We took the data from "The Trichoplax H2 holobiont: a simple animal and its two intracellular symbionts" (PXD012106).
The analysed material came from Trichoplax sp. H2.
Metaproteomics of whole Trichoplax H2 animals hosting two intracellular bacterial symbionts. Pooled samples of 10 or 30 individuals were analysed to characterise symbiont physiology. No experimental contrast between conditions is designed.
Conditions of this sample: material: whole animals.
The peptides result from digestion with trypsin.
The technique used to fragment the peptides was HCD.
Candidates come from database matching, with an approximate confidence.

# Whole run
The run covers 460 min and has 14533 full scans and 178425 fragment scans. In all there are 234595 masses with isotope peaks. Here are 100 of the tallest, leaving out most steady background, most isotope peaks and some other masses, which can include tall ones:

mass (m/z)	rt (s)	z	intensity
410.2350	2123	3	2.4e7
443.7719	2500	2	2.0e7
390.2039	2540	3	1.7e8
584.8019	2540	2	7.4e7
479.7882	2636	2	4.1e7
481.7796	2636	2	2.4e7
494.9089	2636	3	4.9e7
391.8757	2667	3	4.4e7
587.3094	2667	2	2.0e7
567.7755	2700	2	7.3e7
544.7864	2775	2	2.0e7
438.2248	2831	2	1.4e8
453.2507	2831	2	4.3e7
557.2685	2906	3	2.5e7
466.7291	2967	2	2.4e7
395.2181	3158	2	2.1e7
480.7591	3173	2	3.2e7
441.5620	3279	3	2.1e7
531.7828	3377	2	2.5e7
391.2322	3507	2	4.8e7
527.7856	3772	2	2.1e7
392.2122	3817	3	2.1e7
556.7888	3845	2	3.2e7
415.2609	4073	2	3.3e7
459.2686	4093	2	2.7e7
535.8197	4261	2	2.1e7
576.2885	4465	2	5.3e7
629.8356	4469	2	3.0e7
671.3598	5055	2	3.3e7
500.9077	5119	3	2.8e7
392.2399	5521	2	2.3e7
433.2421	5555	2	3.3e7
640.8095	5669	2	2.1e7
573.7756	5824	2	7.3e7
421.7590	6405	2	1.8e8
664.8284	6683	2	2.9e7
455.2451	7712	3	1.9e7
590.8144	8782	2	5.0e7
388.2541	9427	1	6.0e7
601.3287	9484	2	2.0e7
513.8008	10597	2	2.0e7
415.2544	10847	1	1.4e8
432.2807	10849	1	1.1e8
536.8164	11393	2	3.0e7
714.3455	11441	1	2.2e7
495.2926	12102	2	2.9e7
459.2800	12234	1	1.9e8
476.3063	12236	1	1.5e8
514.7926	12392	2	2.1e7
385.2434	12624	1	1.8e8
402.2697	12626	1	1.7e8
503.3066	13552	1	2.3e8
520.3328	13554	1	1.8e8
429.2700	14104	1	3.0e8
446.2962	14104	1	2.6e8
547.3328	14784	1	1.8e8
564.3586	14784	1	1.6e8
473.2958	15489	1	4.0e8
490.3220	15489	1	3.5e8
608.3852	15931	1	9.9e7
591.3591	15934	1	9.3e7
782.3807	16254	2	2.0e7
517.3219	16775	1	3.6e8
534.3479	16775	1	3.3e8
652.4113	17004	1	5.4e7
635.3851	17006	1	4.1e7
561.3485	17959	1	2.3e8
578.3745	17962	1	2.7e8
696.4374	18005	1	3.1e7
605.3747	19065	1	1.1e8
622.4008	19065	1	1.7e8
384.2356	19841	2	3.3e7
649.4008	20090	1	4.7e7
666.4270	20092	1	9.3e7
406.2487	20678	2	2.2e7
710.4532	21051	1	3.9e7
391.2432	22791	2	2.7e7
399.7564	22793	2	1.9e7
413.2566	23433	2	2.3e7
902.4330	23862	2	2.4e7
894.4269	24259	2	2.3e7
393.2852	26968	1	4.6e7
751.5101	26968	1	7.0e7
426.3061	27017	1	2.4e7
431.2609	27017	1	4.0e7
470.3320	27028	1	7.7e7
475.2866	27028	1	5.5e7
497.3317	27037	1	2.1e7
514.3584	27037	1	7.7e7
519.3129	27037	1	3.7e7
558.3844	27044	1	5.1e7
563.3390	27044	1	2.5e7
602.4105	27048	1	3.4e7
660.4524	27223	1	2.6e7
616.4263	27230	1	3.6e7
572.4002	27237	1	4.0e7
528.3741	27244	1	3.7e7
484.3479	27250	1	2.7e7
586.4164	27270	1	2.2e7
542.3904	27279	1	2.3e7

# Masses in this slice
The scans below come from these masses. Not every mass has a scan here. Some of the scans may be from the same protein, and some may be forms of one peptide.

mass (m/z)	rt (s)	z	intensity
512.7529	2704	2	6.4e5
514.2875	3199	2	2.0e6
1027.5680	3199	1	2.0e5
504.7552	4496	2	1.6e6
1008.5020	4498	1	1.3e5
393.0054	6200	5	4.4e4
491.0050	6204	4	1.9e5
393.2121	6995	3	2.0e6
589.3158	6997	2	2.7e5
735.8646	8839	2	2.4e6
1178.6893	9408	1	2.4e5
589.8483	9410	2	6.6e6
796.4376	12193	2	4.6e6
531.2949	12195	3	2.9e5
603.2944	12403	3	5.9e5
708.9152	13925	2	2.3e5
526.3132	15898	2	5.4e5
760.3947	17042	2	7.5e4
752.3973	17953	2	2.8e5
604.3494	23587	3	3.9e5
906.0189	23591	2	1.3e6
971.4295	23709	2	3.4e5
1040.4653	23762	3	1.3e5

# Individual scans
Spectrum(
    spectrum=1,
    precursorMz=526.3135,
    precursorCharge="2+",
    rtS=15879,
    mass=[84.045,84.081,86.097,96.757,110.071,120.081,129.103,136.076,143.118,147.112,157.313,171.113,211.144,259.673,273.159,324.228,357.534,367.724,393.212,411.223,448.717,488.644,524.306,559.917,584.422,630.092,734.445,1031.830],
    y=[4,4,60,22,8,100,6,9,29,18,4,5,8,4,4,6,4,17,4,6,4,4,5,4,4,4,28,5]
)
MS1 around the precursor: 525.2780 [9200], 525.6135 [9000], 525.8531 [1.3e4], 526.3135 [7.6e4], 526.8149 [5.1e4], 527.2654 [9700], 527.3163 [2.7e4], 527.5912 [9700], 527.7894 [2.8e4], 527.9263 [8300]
Ranked matches:
1. GLFPLIYTK	almost certain
Source protein: Pyruvate kinase (TRIADDRAFT_35480, B3RNS0, Trichoplax adhaerens)
Explained peaks: immonium K-17 (84.08) | immonium L/I (86.10) | immonium F (120.08) | y1-18 (129.10) | immonium Y (136.08) | a2 (143.12) | y1 (147.11) | b2 (171.11) | int(PL) (211.14) | int(PLI) (324.23) | y6^2+ (367.72) | y3-18 (393.21) | y3 (411.22) | y4 (524.31) | y6 (734.45)

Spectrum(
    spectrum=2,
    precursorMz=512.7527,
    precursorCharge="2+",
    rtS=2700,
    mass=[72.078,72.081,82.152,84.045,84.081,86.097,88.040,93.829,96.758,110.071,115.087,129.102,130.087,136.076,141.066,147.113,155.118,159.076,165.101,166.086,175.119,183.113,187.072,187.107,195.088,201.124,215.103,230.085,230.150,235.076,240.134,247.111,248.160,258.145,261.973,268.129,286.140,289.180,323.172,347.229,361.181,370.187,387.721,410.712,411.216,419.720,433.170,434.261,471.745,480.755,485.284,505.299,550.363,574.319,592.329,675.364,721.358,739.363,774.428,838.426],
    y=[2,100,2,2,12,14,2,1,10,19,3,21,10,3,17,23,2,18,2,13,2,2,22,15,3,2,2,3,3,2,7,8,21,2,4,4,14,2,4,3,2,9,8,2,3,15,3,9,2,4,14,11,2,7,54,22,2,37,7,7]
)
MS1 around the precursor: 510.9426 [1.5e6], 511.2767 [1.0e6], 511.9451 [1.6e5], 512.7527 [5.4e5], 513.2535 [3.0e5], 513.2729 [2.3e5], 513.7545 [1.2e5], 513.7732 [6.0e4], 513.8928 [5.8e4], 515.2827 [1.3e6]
Ranked matches:
1. ADVM(ox)SASVTK	almost certain
Source protein: Uncharacterized protein (TRIADDRAFT_63461, B3RIV0, Trichoplax adhaerens)
Explained peaks: immonium V (72.08) | immonium K-17 (84.08) | immonium D (88.04) | y1-18 (129.10) | y1-17 (130.09) | y1 (147.11) | a2 (159.08) | int(VT-18) (183.11) | b2 (187.07) | int(SV) (187.11) | int(VT) (201.12) | int(DV) (215.10) | y2-18 (230.15) | int(M(ox)S) (235.08) | int(VM(ox)) (247.11) | y2 (248.16) | a3 (258.15) | b3-18 (268.13) | b3 (286.14) | y3 (347.23) | y7-18^2+ (361.18) | y7^2+ (370.19) | y8-64^2+ (387.72) | y8-18^2+ (410.71) | y8^2+ (419.72) | b4 (433.17) | y4 (434.26) | parent-64^2+ (480.76) | y5 (505.30) | y6-18 (574.32) | y6 (592.33) | y7-64 (675.36) | y7-18 (721.36) | y7 (739.36) | y8 (838.43)

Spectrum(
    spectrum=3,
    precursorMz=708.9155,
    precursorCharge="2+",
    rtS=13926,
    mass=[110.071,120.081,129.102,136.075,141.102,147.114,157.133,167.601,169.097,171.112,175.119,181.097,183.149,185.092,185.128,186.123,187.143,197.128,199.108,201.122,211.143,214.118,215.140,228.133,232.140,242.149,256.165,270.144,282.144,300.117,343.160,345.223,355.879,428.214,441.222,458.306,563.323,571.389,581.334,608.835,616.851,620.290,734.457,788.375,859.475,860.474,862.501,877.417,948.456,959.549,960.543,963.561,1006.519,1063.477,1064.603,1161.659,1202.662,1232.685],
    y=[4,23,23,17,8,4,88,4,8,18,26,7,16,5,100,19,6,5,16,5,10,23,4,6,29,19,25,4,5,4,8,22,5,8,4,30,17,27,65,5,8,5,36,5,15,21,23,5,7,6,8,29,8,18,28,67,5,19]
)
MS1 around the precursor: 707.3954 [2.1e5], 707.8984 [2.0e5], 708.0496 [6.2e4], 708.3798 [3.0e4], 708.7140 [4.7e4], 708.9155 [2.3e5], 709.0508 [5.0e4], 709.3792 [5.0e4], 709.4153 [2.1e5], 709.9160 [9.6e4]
Ranked matches:
1. AIAPTTQYLIIGR	almost certain
Source protein: Uncharacterized protein (TRIADDRAFT_63461, B3RIV0, Trichoplax adhaerens)
Explained peaks: immonium Y (136.08) | int(AP-28) (141.10) | a2 (157.13) | int(AP) (169.10) | int(IG) (171.11) | y1 (175.12) | int(PT-18) (181.10) | b2 (185.13) | int(PT) (199.11) | y2 (232.14) | b3 (256.17) | int(APT) (270.14) | y3 (345.22) | int(PTTQ) (428.21) | y4 (458.31) | y5 (571.39) | y10^2+ (581.33) | y11^2+ (616.85) | y6 (734.46) | y7 (862.50) | y8 (963.56) | y9 (1064.60) | y10 (1161.66) | y11 (1232.69)

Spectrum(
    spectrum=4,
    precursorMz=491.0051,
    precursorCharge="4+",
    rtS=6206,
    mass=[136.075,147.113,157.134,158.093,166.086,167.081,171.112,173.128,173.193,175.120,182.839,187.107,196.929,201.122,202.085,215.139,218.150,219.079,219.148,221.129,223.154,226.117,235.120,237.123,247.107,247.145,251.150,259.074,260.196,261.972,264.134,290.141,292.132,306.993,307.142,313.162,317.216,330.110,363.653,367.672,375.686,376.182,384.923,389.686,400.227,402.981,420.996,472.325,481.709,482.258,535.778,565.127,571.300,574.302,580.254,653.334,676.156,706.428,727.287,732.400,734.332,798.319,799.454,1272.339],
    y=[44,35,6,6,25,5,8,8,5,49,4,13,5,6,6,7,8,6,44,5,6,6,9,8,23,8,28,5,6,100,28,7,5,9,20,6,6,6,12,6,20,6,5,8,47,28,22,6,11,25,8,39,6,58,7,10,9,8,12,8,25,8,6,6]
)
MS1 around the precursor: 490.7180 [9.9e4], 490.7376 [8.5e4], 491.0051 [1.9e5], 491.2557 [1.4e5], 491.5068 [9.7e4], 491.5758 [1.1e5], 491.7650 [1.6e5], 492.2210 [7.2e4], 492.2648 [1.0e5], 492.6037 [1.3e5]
Ranked matches:
1. FNHHEILGVDPNRDVAK	highly likely
Source protein: Uncharacterized protein (TRIADDRAFT_63461, B3RIV0, Trichoplax adhaerens)
Explained peaks: y1 (147.11) | y2-17 (201.12) | y2 (218.15) | y3 (317.22) | b6^2+ (389.69) | y7^2+ (400.23) | y10^2+ (535.78) | y7 (799.45)

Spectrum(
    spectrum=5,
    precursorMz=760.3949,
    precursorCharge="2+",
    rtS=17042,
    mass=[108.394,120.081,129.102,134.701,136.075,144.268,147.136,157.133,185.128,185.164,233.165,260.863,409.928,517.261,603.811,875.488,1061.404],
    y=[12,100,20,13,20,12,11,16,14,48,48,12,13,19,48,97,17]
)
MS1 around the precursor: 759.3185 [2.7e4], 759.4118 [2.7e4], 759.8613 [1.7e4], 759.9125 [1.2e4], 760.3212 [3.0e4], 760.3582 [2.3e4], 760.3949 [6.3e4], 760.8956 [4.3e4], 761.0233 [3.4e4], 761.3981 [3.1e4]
Ranked matches:
1. LAEPSM(ox)PTELFLR	highly likely
Source protein: Uncharacterized protein (TRIADDRAFT_63461, B3RIV0, Trichoplax adhaerens)
Explained peaks: immonium F (120.08) | a2 (157.13) | b2 (185.13) | y10^2+ (603.81) | y7 (875.49)

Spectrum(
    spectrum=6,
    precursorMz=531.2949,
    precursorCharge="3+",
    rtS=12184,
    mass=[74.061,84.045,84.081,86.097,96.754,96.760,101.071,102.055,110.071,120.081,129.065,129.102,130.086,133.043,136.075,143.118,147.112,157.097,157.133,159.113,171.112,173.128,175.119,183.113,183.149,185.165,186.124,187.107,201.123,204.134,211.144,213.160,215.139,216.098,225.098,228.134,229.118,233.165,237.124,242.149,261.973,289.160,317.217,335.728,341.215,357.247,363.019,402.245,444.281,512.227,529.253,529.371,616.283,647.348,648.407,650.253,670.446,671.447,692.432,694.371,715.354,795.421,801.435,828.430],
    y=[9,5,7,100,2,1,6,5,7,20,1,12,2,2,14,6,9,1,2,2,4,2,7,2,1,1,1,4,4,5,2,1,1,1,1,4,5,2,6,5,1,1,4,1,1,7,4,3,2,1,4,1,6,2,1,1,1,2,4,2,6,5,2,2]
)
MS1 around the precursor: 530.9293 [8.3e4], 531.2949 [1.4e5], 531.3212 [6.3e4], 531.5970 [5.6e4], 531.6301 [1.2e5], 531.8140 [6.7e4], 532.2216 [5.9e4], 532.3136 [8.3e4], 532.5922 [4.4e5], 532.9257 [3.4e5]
Ranked matches:
1. VGAINTAGITYSSPLK	almost certain
Source protein: Uncharacterized protein (TRIADDRAFT_63461, B3RIV0, Trichoplax adhaerens)
Explained peaks: y1^2+ (74.06) | immonium K-17 (84.08) | immonium L/I (86.10) | a2 (129.10) | y1-17 (130.09) | immonium Y (136.08) | int(GI-28) (143.12) | y1 (147.11) | b2 (157.10) | int(GI) (171.11) | int(PL-28) (183.15) | int(PL) (211.14) | int(IT) (215.14) | int(NT) (216.10) | b3 (228.13) | b4 (341.22) | y3 (357.25) | y4 (444.28) | y6 (694.37) | y7 (795.42)
Another precursor seems to contribute: AGLQYLVIGK, charge 2, m/z 531.32; its peaks: b2 (129.07) | y2 (204.13) | b3 (242.15) | y3 (317.22) | y5 (529.37) | y6 (692.43)

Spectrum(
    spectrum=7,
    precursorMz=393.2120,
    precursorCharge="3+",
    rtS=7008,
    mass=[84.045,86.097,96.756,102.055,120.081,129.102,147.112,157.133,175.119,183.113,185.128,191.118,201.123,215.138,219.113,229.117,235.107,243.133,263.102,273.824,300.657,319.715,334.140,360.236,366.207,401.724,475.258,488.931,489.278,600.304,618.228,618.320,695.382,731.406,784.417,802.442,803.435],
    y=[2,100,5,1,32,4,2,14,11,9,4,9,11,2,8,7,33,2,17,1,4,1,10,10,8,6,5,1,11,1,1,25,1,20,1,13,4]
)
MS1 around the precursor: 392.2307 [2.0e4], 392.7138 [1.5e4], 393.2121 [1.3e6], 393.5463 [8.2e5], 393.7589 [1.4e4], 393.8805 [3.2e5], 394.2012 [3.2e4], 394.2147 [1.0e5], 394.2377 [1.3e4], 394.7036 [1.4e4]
Ranked matches:
1. IDFAIEEGKR	almost certain
Source protein: Pyruvate kinase (TRIADDRAFT_35480, B3RNS0, Trichoplax adhaerens)
Explained peaks: immonium E-18 (84.05) | immonium L/I (86.10) | immonium E (102.06) | immonium F (120.08) | int(AI-28) (157.13) | y1 (175.12) | int(AI) (185.13) | int(FA-28) (191.12) | a2 (201.12) | int(IE-28) (215.14) | int(FA) (219.11) | b2 (229.12) | int(DF-28) (235.11) | int(IE) (243.13) | int(DF) (263.10) | y5-18^2+ (300.66) | int(DFA) (334.14) | y3 (360.24) | y6^2+ (366.21) | y7^2+ (401.72) | y8^2+ (475.26) | y4 (489.28) | y5-18 (600.30) | y5 (618.32) | y6 (731.41) | y7 (802.44)

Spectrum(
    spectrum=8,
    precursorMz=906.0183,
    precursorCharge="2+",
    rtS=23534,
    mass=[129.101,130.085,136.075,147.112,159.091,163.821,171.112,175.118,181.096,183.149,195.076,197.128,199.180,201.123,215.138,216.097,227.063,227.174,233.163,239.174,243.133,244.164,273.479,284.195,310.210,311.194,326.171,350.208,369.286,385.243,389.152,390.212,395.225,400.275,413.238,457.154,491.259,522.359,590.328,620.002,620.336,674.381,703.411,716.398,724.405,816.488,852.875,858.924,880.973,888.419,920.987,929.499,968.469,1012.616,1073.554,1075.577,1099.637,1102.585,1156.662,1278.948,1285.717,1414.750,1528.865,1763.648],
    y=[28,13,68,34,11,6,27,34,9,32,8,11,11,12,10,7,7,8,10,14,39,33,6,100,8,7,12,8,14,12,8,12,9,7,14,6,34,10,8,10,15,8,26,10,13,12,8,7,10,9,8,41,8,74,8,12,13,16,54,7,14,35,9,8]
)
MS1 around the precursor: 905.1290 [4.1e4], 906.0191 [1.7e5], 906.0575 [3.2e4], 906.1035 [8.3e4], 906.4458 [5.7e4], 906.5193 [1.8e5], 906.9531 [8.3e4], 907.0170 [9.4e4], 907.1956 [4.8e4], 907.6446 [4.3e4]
Ranked matches:
1. LGILEEGSPVILVTGWK	almost certain
Source protein: Pyruvate kinase (TRIADDRAFT_35480, B3RNS0, Trichoplax adhaerens)
Explained peaks: y1-18 (129.10) | y1-17 (130.09) | y1 (147.11) | immonium W (159.09) | b2 (171.11) | int(PV) (197.13) | int(IL-28) (199.18) | int(VT) (201.12) | int(LE-28) (215.14) | int(IL) (227.17) | int(LE) (243.13) | b3 (284.20) | int(PVI) (310.21) | y3 (390.21) | int(GILE) (413.24) | y4 (491.26) | int(PVILV) (522.36) | y5 (590.33) | y6 (703.41) | y7 (816.49) | y9 (1012.62) | y10 (1099.64) | y11 (1156.66) | y12 (1285.72) | y13 (1414.75)

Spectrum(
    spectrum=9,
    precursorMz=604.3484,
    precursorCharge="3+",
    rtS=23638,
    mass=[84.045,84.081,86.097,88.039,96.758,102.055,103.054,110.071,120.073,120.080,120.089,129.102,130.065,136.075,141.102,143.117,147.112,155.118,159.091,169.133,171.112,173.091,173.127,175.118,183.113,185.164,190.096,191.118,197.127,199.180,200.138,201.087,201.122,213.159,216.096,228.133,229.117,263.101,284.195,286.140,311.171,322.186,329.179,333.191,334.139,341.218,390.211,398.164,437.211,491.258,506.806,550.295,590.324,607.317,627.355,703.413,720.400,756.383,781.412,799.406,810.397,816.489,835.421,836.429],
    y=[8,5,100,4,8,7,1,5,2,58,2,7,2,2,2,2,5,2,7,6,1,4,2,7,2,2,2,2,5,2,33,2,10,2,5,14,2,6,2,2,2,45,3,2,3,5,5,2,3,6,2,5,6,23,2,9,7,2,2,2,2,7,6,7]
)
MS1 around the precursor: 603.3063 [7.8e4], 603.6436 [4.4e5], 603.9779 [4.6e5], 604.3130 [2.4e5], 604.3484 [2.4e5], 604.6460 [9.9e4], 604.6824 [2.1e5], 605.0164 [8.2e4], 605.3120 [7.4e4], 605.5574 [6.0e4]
The same neutral mass as scan 8, in a different charge state, but 2 min later. Shared peaks include scan 8's b2, b3, y1, y3, y4, y5, y6 and y7.
Ranked matches:
1. LGILEEGSPVILVTGWK	almost certain
Source protein: Pyruvate kinase (TRIADDRAFT_35480, B3RNS0, Trichoplax adhaerens)
Explained peaks: immonium E-18 (84.05) | immonium K-17 (84.08) | immonium L/I (86.10) | immonium E (102.06) | y1-18 (129.10) | a2 (143.12) | y1 (147.11) | immonium W (159.09) | b2 (171.11) | b3 (284.20) | y2 (333.19) | y3 (390.21) | y4 (491.26) | y9^2+ (506.81) | y5 (590.32) | y6 (703.41) | b8-18 (781.41) | b8 (799.41) | y7 (816.49)
Another precursor seems to contribute: NIINTAEAFDLGLDFR, charge 3, m/z 603.64; its peaks: y1 (175.12) | b2 (228.13) | y2 (322.19) | b3 (341.22) | y3 (437.21) | y4 (550.30) | y5 (607.32) | y6 (720.40) | b7 (756.38) | y7 (835.42)

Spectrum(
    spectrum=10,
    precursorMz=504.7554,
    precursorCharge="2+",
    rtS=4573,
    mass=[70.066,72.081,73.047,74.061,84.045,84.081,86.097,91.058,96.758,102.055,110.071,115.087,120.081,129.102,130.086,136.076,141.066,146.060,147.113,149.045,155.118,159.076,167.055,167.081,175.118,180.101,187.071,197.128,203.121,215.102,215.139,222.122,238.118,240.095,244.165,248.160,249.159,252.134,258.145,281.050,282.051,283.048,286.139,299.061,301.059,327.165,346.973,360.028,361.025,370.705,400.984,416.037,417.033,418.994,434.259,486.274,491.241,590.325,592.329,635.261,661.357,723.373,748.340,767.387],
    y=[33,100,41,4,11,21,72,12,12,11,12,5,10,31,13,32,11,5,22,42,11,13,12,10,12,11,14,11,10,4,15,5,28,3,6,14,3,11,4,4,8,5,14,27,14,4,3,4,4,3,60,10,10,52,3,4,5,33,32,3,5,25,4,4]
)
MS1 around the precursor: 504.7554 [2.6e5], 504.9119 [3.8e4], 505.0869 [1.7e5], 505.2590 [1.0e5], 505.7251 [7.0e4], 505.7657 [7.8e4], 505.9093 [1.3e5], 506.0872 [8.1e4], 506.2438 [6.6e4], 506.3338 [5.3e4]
Relative to scan 2, this peptide measures about 15.99 Da lighter. Shared peaks include scan 2's b2, b3, y1, y2, y4 and y6. Moved by the same mass: scan 2's y7 to 723.37.
Ranked matches:
1. ADVMSASVTK	almost certain
Source protein: Uncharacterized protein (TRIADDRAFT_63461, B3RIV0, Trichoplax adhaerens)
Explained peaks: immonium V (72.08) | immonium T (74.06) | immonium K-17 (84.08) | y1-18 (129.10) | y1-17 (130.09) | y1 (147.11) | a2 (159.08) | b2 (187.07) | y2 (248.16) | a3 (258.15) | b3 (286.14) | y4 (434.26) | y6 (592.33) | y7 (723.37)

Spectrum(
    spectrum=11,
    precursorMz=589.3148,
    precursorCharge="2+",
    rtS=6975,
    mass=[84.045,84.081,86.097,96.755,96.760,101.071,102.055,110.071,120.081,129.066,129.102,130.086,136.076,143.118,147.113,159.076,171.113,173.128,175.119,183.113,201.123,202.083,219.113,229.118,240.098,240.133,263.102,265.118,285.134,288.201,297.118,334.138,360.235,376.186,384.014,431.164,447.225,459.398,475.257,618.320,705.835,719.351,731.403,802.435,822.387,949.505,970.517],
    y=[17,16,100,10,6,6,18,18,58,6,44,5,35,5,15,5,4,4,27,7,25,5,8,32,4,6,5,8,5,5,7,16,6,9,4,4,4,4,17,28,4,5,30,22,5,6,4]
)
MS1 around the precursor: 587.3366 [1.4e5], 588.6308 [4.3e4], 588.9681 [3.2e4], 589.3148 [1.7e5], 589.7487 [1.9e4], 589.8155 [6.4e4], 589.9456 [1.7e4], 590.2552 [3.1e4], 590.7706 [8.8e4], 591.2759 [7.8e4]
Same neutral mass as scan 7, at another charge. The peaks in common include scan 7's b2, y1, y3, y5, y6, y7 and y8^2+.
Ranked matches:
1. IDFAIEEGKR	almost certain
Source protein: Pyruvate kinase (TRIADDRAFT_35480, B3RNS0, Trichoplax adhaerens)
Explained peaks: immonium E-18 (84.05) | immonium K-17 (84.08) | immonium L/I (86.10) | immonium E (102.06) | immonium F (120.08) | y1 (175.12) | a2 (201.12) | int(FA) (219.11) | b2 (229.12) | int(DF) (263.10) | int(DFA) (334.14) | y3 (360.24) | b3 (376.19) | b4 (447.23) | y8^2+ (475.26) | y5 (618.32) | y6 (731.40) | y7 (802.44) | y8 (949.51)

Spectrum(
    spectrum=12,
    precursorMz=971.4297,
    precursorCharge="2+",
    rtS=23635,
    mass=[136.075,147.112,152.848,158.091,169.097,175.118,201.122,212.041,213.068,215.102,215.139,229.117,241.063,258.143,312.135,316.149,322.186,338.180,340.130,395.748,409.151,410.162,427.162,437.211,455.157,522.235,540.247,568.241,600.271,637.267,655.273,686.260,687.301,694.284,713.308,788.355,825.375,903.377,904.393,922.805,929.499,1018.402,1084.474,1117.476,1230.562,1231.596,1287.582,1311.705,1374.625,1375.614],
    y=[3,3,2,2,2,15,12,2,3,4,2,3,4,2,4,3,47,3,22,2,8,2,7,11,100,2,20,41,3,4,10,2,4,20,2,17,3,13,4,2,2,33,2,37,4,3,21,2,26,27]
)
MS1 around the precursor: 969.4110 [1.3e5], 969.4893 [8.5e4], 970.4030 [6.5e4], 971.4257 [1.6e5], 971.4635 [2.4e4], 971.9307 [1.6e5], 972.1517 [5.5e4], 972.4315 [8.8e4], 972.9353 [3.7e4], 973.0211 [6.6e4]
Ranked matches:
1. C(pyrocam)PVDISGLVDDTSYDFR	more likely than not
Source protein: Uncharacterized protein (TRIADDRAFT_63461, B3RIV0, Trichoplax adhaerens), if the peptide is right
Explained peaks: immonium Y (136.08) | y1-17 (158.09) | y1 (175.12) | int(IS) (201.12) | a2 (213.07) | int(VD) (215.10) | int(DI) (229.12) | b2 (241.06) | int(ISG) (258.14) | a3 (312.14) | int(DIS) (316.15) | y2 (322.19) | b3 (340.13) | a4 (427.16) | y3 (437.21) | b4 (455.16) | a5 (540.25) | b5 (568.24) | y4 (600.27) | b6-18 (637.27) | b6 (655.27) | y5 (687.30) | b7-18 (694.28) | y6 (788.36) | b8 (825.38) | y7 (903.38) | y8 (1018.40) | y9 (1117.48) | y10 (1230.56) | y11 (1287.58) | y12 (1374.63)

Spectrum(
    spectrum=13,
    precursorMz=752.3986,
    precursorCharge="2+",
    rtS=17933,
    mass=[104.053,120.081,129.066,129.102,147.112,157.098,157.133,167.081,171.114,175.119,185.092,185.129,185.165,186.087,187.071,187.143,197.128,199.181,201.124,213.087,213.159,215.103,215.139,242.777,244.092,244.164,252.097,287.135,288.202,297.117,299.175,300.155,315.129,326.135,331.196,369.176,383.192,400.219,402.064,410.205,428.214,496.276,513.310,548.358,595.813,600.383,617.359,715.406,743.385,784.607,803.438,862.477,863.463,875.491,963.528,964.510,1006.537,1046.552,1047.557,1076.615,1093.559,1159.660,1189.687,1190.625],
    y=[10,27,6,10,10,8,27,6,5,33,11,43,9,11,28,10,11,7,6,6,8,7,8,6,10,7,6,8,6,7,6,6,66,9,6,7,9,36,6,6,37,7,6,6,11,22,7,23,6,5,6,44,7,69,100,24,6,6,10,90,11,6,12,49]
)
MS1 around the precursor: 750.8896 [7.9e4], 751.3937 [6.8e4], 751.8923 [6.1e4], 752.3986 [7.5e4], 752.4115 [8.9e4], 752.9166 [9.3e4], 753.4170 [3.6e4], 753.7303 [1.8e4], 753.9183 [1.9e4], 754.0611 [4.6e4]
Against scan 5, this peptide measures about 15.99 Da lighter. Recurring here: scan 5's b2 and y7. Shifted by that mass, divided by the ion's charge: scan 5's y10^2+ to 595.81.
Ranked matches:
1. LAEPSMPTELFLR	almost certain
Source protein: Uncharacterized protein (TRIADDRAFT_63461, B3RIV0, Trichoplax adhaerens)
Explained peaks: immonium M (104.05) | immonium F (120.08) | a2 (157.13) | y1 (175.12) | b2 (185.13) | y2 (288.20) | y4 (548.36) | y10^2+ (595.81) | parent-18^2+ (743.39) | y7 (875.49) | y8 (1006.54) | y9 (1093.56) | y10 (1190.63)
Another precursor seems to contribute: AGGEILTFDQLALR, charge 2, m/z 752.41; its peaks: b2 (129.07) | b3 (186.09) | b4 (315.13) | b5 (428.21) | y5 (600.38) | y6 (715.41) | y7 (862.48) | y8 (963.53) | y9 (1076.62) | y10 (1189.69)

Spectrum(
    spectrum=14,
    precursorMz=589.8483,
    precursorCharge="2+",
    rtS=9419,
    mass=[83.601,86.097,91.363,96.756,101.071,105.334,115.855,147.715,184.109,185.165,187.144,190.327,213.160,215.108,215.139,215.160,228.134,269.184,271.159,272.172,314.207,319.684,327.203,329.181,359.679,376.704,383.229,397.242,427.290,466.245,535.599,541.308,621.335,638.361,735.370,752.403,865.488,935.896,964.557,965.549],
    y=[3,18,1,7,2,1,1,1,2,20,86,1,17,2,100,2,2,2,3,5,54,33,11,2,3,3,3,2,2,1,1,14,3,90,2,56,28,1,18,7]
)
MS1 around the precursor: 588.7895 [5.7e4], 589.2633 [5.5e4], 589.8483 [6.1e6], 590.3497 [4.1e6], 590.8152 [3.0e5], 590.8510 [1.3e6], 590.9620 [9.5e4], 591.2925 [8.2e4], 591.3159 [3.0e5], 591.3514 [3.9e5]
Ranked matches:
1. TIVINPPTAPR	almost certain
Source protein: Uncharacterized protein (TRIADDRAFT_63461, B3RIV0, Trichoplax adhaerens)
Explained peaks: immonium L/I (86.10) | int(IV-28) (185.17) | a2 (187.14) | int(IV) (213.16) | b2 (215.14) | int(IN) (228.13) | y5^2+ (271.16) | y2 (272.17) | b3 (314.21) | y6^2+ (319.68) | int(VIN) (327.20) | y7^2+ (376.70) | b4 (427.29) | y5 (541.31) | y6-17 (621.34) | y6 (638.36) | y7-17 (735.37) | y7 (752.40) | y8 (865.49) | y9 (964.56)

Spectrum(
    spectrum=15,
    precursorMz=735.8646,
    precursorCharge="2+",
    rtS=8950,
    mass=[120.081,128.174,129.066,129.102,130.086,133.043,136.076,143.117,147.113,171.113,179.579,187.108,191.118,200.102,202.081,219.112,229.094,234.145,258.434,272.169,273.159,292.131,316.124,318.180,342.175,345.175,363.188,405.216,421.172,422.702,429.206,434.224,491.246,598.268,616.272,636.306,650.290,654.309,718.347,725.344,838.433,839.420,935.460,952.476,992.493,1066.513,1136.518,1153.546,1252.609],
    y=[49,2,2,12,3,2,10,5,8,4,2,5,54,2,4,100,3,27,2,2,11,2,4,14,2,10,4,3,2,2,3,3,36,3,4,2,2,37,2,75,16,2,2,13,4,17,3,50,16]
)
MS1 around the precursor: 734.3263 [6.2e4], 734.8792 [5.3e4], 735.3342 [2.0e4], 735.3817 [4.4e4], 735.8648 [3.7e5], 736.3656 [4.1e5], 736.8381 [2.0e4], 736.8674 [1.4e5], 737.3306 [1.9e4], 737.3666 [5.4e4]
Ranked matches:
1. FAVSNNIAYGAESK	almost certain
Source protein: Uncharacterized protein (TRIADDRAFT_63461, B3RIV0, Trichoplax adhaerens)
Explained peaks: immonium F (120.08) | int(GA) (129.07) | y1-18 (129.10) | y1-17 (130.09) | immonium Y (136.08) | int(AV-28) (143.12) | y1 (147.11) | int(AV) (171.11) | int(VS) (187.11) | a2 (191.12) | int(SN) (202.08) | b2 (219.11) | int(NN) (229.09) | y2 (234.15) | int(AYG) (292.13) | int(SNN) (316.12) | b3 (318.18) | int(NNI) (342.18) | y3-18 (345.18) | y3 (363.19) | b4 (405.22) | int(YGAE) (421.17) | int(SNNI) (429.21) | y4 (434.22) | y5 (491.25) | b6-17 (616.27) | y6-18 (636.31) | y6 (654.31) | y7 (725.34) | y8 (838.43) | y9 (952.48) | y10 (1066.51) | y11-17 (1136.52) | y11 (1153.55) | y12 (1252.61)

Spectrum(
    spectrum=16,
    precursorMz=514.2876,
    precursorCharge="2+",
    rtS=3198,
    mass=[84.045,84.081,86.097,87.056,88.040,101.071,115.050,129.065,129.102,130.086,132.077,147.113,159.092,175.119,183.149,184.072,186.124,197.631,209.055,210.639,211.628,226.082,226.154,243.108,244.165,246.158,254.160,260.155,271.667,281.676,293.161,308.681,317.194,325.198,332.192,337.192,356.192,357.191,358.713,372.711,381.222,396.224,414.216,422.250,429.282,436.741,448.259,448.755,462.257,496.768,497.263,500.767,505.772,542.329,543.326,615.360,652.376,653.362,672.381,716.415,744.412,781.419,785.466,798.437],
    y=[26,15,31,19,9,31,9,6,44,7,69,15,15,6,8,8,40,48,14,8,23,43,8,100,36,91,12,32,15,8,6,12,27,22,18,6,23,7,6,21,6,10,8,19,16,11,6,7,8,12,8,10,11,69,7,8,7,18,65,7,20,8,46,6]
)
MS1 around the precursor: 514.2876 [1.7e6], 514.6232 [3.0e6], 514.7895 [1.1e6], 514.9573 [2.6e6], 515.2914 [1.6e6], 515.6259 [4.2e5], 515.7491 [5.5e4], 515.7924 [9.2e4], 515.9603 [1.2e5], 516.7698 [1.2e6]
Ranked matches:
1. NQIGWGKPK	almost certain
Source protein: Uncharacterized protein (TRIADDRAFT_63461, B3RIV0, Trichoplax adhaerens)
Explained peaks: immonium Q-17 (84.05) | immonium K-17 (84.08) | immonium L/I (86.10) | a1 (87.06) | immonium Q (101.07) | y1-18 (129.10) | y1-17 (130.09) | y1 (147.11) | immonium W (159.09) | b2-17 (226.08) | y2-18 (226.15) | b2 (243.11) | y2 (244.17) | b3 (356.19) | int(IGW) (357.19) | int(IGWG) (414.22) | y4 (429.28) | y8-17^2+ (448.76) | parent-17^2+ (505.77) | y5 (615.36) | y6 (672.38) | y7 (785.47)
Another precursor seems to contribute: APRPPPQQQPLGQK, charge 3, m/z 514.62; its peaks: b3 (325.20) | y3 (332.19) | b4 (422.25) | y5 (542.33) | b7 (744.41)

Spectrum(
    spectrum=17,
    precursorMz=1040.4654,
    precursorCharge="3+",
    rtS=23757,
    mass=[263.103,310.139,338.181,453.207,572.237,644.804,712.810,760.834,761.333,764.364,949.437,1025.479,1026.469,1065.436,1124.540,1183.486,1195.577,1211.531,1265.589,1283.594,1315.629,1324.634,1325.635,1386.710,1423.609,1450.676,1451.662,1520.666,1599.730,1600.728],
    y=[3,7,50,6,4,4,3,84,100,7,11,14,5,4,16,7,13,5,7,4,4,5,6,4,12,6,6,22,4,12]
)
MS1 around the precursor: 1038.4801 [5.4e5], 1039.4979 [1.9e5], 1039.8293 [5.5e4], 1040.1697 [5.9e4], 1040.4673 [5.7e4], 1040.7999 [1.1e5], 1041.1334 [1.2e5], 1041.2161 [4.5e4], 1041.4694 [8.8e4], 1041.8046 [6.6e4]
Ranked matches:
1. FDVYYTHVVASWMPPDFDGGAPVDDYR	highly likely
Source protein: Uncharacterized protein (TRIADDRAFT_63461, B3RIV0, Trichoplax adhaerens)
Explained peaks: b2 (263.10) | int(PPD) (310.14) | y2 (338.18) | y3 (453.21) | int(PPDFD) (572.24) | y14^2+ (760.83) | y14^2+ 13C (761.33) | y6 (764.36) | y9 (949.44) | b8 (1025.48) | b9 (1124.54) | b10 (1195.58) | y11 (1211.53) | y13 (1423.61) | b12-18 (1450.68) | y14 (1520.67) | b13 (1599.73)

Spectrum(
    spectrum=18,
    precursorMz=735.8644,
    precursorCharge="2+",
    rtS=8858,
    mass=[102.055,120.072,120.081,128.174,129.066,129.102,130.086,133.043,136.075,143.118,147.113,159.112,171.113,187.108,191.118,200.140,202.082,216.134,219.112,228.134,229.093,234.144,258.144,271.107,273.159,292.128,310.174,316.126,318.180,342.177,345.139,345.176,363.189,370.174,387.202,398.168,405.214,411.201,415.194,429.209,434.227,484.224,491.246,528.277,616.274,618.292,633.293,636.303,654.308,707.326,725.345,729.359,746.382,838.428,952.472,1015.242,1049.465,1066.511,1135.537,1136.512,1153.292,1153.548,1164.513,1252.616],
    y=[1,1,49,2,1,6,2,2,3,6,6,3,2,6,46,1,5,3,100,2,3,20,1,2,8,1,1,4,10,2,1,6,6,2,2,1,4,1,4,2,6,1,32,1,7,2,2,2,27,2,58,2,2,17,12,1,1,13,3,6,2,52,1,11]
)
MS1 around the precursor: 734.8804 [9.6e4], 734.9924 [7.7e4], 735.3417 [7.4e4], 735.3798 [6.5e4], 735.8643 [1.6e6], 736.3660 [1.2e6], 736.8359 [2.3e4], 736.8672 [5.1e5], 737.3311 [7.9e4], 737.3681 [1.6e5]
The same precursor as scan 15, but 2 min earlier. Shared peaks include that scan's y5, y6, y7, y8, y9, y10, y11 and y12.
Ranked matches:
1. FAVSNNIAYGAESK	almost certain
Source protein: Uncharacterized protein (TRIADDRAFT_63461, B3RIV0, Trichoplax adhaerens)
Explained peaks: immonium E (102.06) | immonium F (120.08) | int(GA) (129.07) | y1-18 (129.10) | y1-17 (130.09) | immonium Y (136.08) | int(AV-28) (143.12) | y1 (147.11) | int(VS-28) (159.11) | int(AV) (171.11) | int(VS) (187.11) | a2 (191.12) | int(NI-28) (200.14) | int(SN) (202.08) | y2-18 (216.13) | b2 (219.11) | int(NI) (228.13) | int(NN) (229.09) | y2 (234.14) | int(AVS) (258.14) | int(AYG) (292.13) | int(SNN) (316.13) | b3 (318.18) | int(NNI) (342.18) | int(GAES) (345.14) | y3-18 (345.18) | y3 (363.19) | b4-18 (387.20) | b4 (405.21) | y8-17^2+ (411.20) | int(VSNN) (415.19) | int(SNNI) (429.21) | y4 (434.23) | y5 (491.25) | b6-17 (616.27) | y12-17^2+ (618.29) | b6 (633.29) | y6-18 (636.30) | y6 (654.31) | y7 (725.35) | b7-17 (729.36) | b7 (746.38) | y8 (838.43) | y9 (952.47) | y10 (1066.51) | y11-18 (1135.54) | y11-17 (1136.51) | y11 (1153.55) | y12 (1252.62)

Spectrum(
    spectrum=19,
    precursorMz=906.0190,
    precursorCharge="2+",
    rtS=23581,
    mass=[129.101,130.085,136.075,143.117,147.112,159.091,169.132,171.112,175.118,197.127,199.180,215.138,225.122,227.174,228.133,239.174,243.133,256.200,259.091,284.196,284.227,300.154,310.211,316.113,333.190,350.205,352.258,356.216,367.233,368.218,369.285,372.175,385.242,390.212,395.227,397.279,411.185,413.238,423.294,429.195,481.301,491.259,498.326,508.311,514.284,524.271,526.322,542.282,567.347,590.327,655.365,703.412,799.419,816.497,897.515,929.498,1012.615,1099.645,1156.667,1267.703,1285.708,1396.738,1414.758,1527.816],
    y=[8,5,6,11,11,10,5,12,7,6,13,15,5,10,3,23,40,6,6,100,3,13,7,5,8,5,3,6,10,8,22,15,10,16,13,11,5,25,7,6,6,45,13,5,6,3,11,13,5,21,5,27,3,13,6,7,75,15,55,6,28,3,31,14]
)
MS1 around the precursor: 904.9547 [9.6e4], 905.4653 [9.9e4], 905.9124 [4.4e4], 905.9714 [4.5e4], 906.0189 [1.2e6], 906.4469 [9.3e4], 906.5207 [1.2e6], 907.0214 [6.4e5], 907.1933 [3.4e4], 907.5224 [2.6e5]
Same neutral mass as scan 9, in a different charge state. Recurring here: that scan's b8, y1, y2, y3, y4, y5, y6 and y7.
Ranked matches:
1. LGILEEGSPVILVTGWK	almost certain
Source protein: Pyruvate kinase (TRIADDRAFT_35480, B3RNS0, Trichoplax adhaerens)
Explained peaks: y1-18 (129.10) | y1-17 (130.09) | a2 (143.12) | y1 (147.11) | immonium W (159.09) | int(PV-28) (169.13) | b2 (171.11) | int(PV) (197.13) | int(IL-28) (199.18) | int(LE-28) (215.14) | int(LE-18) (225.12) | int(IL) (227.17) | int(LE) (243.13) | a3 (256.20) | int(EE) (259.09) | b3 (284.20) | int(PVI) (310.21) | int(EEG) (316.11) | y2 (333.19) | int(ILE) (356.22) | a4 (369.29) | int(LEE) (372.18) | y3 (390.21) | b4 (397.28) | int(GILE) (413.24) | int(PVIL) (423.29) | int(LEEG) (429.20) | y4 (491.26) | a5 (498.33) | b5-18 (508.31) | b5 (526.32) | y5 (590.33) | b6 (655.37) | y6 (703.41) | b8 (799.42) | y7 (816.50) | y9 (1012.62) | y10 (1099.65) | y11 (1156.67) | y12-18 (1267.70) | y12 (1285.71) | y13-18 (1396.74) | y13 (1414.76)

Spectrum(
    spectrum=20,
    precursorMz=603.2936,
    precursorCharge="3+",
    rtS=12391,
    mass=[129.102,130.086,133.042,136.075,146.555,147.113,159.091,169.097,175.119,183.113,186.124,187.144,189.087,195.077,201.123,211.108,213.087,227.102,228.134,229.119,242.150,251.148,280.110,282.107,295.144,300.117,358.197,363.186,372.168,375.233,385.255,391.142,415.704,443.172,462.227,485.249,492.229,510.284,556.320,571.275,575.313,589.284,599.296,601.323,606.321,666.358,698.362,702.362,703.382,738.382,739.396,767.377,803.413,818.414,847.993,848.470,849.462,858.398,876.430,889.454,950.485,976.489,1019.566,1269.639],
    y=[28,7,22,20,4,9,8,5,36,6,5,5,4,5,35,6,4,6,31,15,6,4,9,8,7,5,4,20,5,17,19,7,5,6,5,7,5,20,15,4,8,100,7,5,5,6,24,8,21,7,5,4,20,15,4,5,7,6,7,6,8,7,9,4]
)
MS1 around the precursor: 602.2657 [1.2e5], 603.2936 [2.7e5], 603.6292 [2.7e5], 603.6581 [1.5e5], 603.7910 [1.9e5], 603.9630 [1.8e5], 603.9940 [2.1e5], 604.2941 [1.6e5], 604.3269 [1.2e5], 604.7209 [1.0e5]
Ranked matches:
1. FSHINVC(cam)FTIPESEK	almost certain
Source protein: Uncharacterized protein (TRIADDRAFT_63461, B3RIV0, Trichoplax adhaerens)
Explained peaks: y1-18 (129.10) | y1-17 (130.09) | immonium C(cam) (133.04) | y1 (147.11) | y5^2+ (295.14) | y3 (363.19) | b3 (372.17) | b4 (485.25) | y4 (492.23) | y5-18 (571.28) | y5 (589.28) | b5 (599.30) | b6 (698.36) | y6 (702.36) | y7 (803.41) | b7 (858.40) | y8 (950.49)

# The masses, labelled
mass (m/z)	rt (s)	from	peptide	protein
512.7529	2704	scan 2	ADVM(ox)SASVTK	Uncharacterized protein (B3RIV0)
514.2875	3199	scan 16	NQIGWGKPK	Uncharacterized protein (B3RIV0)
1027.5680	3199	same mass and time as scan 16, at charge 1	NQIGWGKPK	Uncharacterized protein (B3RIV0)
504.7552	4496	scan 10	ADVMSASVTK	Uncharacterized protein (B3RIV0)
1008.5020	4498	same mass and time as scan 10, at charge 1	ADVMSASVTK	Uncharacterized protein (B3RIV0)
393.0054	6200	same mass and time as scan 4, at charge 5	FNHHEILGVDPNRDVAK	Uncharacterized protein (B3RIV0)
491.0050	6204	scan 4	FNHHEILGVDPNRDVAK	Uncharacterized protein (B3RIV0)
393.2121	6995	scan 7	IDFAIEEGKR	Pyruvate kinase (B3RNS0)
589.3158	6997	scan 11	IDFAIEEGKR	Pyruvate kinase (B3RNS0)
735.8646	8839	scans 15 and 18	FAVSNNIAYGAESK	Uncharacterized protein (B3RIV0)
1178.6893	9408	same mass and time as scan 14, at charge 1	TIVINPPTAPR	Uncharacterized protein (B3RIV0)
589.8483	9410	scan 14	TIVINPPTAPR	Uncharacterized protein (B3RIV0)
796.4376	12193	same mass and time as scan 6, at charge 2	VGAINTAGITYSSPLK	Uncharacterized protein (B3RIV0)
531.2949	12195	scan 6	VGAINTAGITYSSPLK	Uncharacterized protein (B3RIV0)
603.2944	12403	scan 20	FSHINVC(cam)FTIPESEK	Uncharacterized protein (B3RIV0)
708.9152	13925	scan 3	AIAPTTQYLIIGR	Uncharacterized protein (B3RIV0)
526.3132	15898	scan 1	GLFPLIYTK	Pyruvate kinase (B3RNS0)
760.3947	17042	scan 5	LAEPSM(ox)PTELFLR	Uncharacterized protein (B3RIV0)
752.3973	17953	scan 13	LAEPSMPTELFLR	Uncharacterized protein (B3RIV0)
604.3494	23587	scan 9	LGILEEGSPVILVTGWK	Pyruvate kinase (B3RNS0)
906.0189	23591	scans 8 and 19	LGILEEGSPVILVTGWK	Pyruvate kinase (B3RNS0)
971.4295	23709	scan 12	C(pyrocam)PVDISGLVDDTSYDFR (uncertain)	Uncharacterized protein (B3RIV0), if the peptide is right
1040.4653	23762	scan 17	FDVYYTHVVASWMPPDFDGGAPVDDYR	Uncharacterized protein (B3RIV0)

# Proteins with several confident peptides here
- Scans 1, 7, 8, 9, 11 and 19: 3 peptides of Pyruvate kinase (TRIADDRAFT_35480, B3RNS0, Trichoplax adhaerens). These scans cover residues 424-432 and 446-472 of its 486 residues.
- Scans 2, 3, 4, 5, 6, 10, 13, 14, 15, 16, 17, 18 and 20: 10 peptides of Uncharacterized protein (TRIADDRAFT_63461, B3RIV0, Trichoplax adhaerens). These scans cover residues 178-190, 212-228, 283-297, 345-358, 378-404, 462-474, 539-547, 553-563, 616-625 and 636-651 of its 718 residues. Scan 12 may belong here too.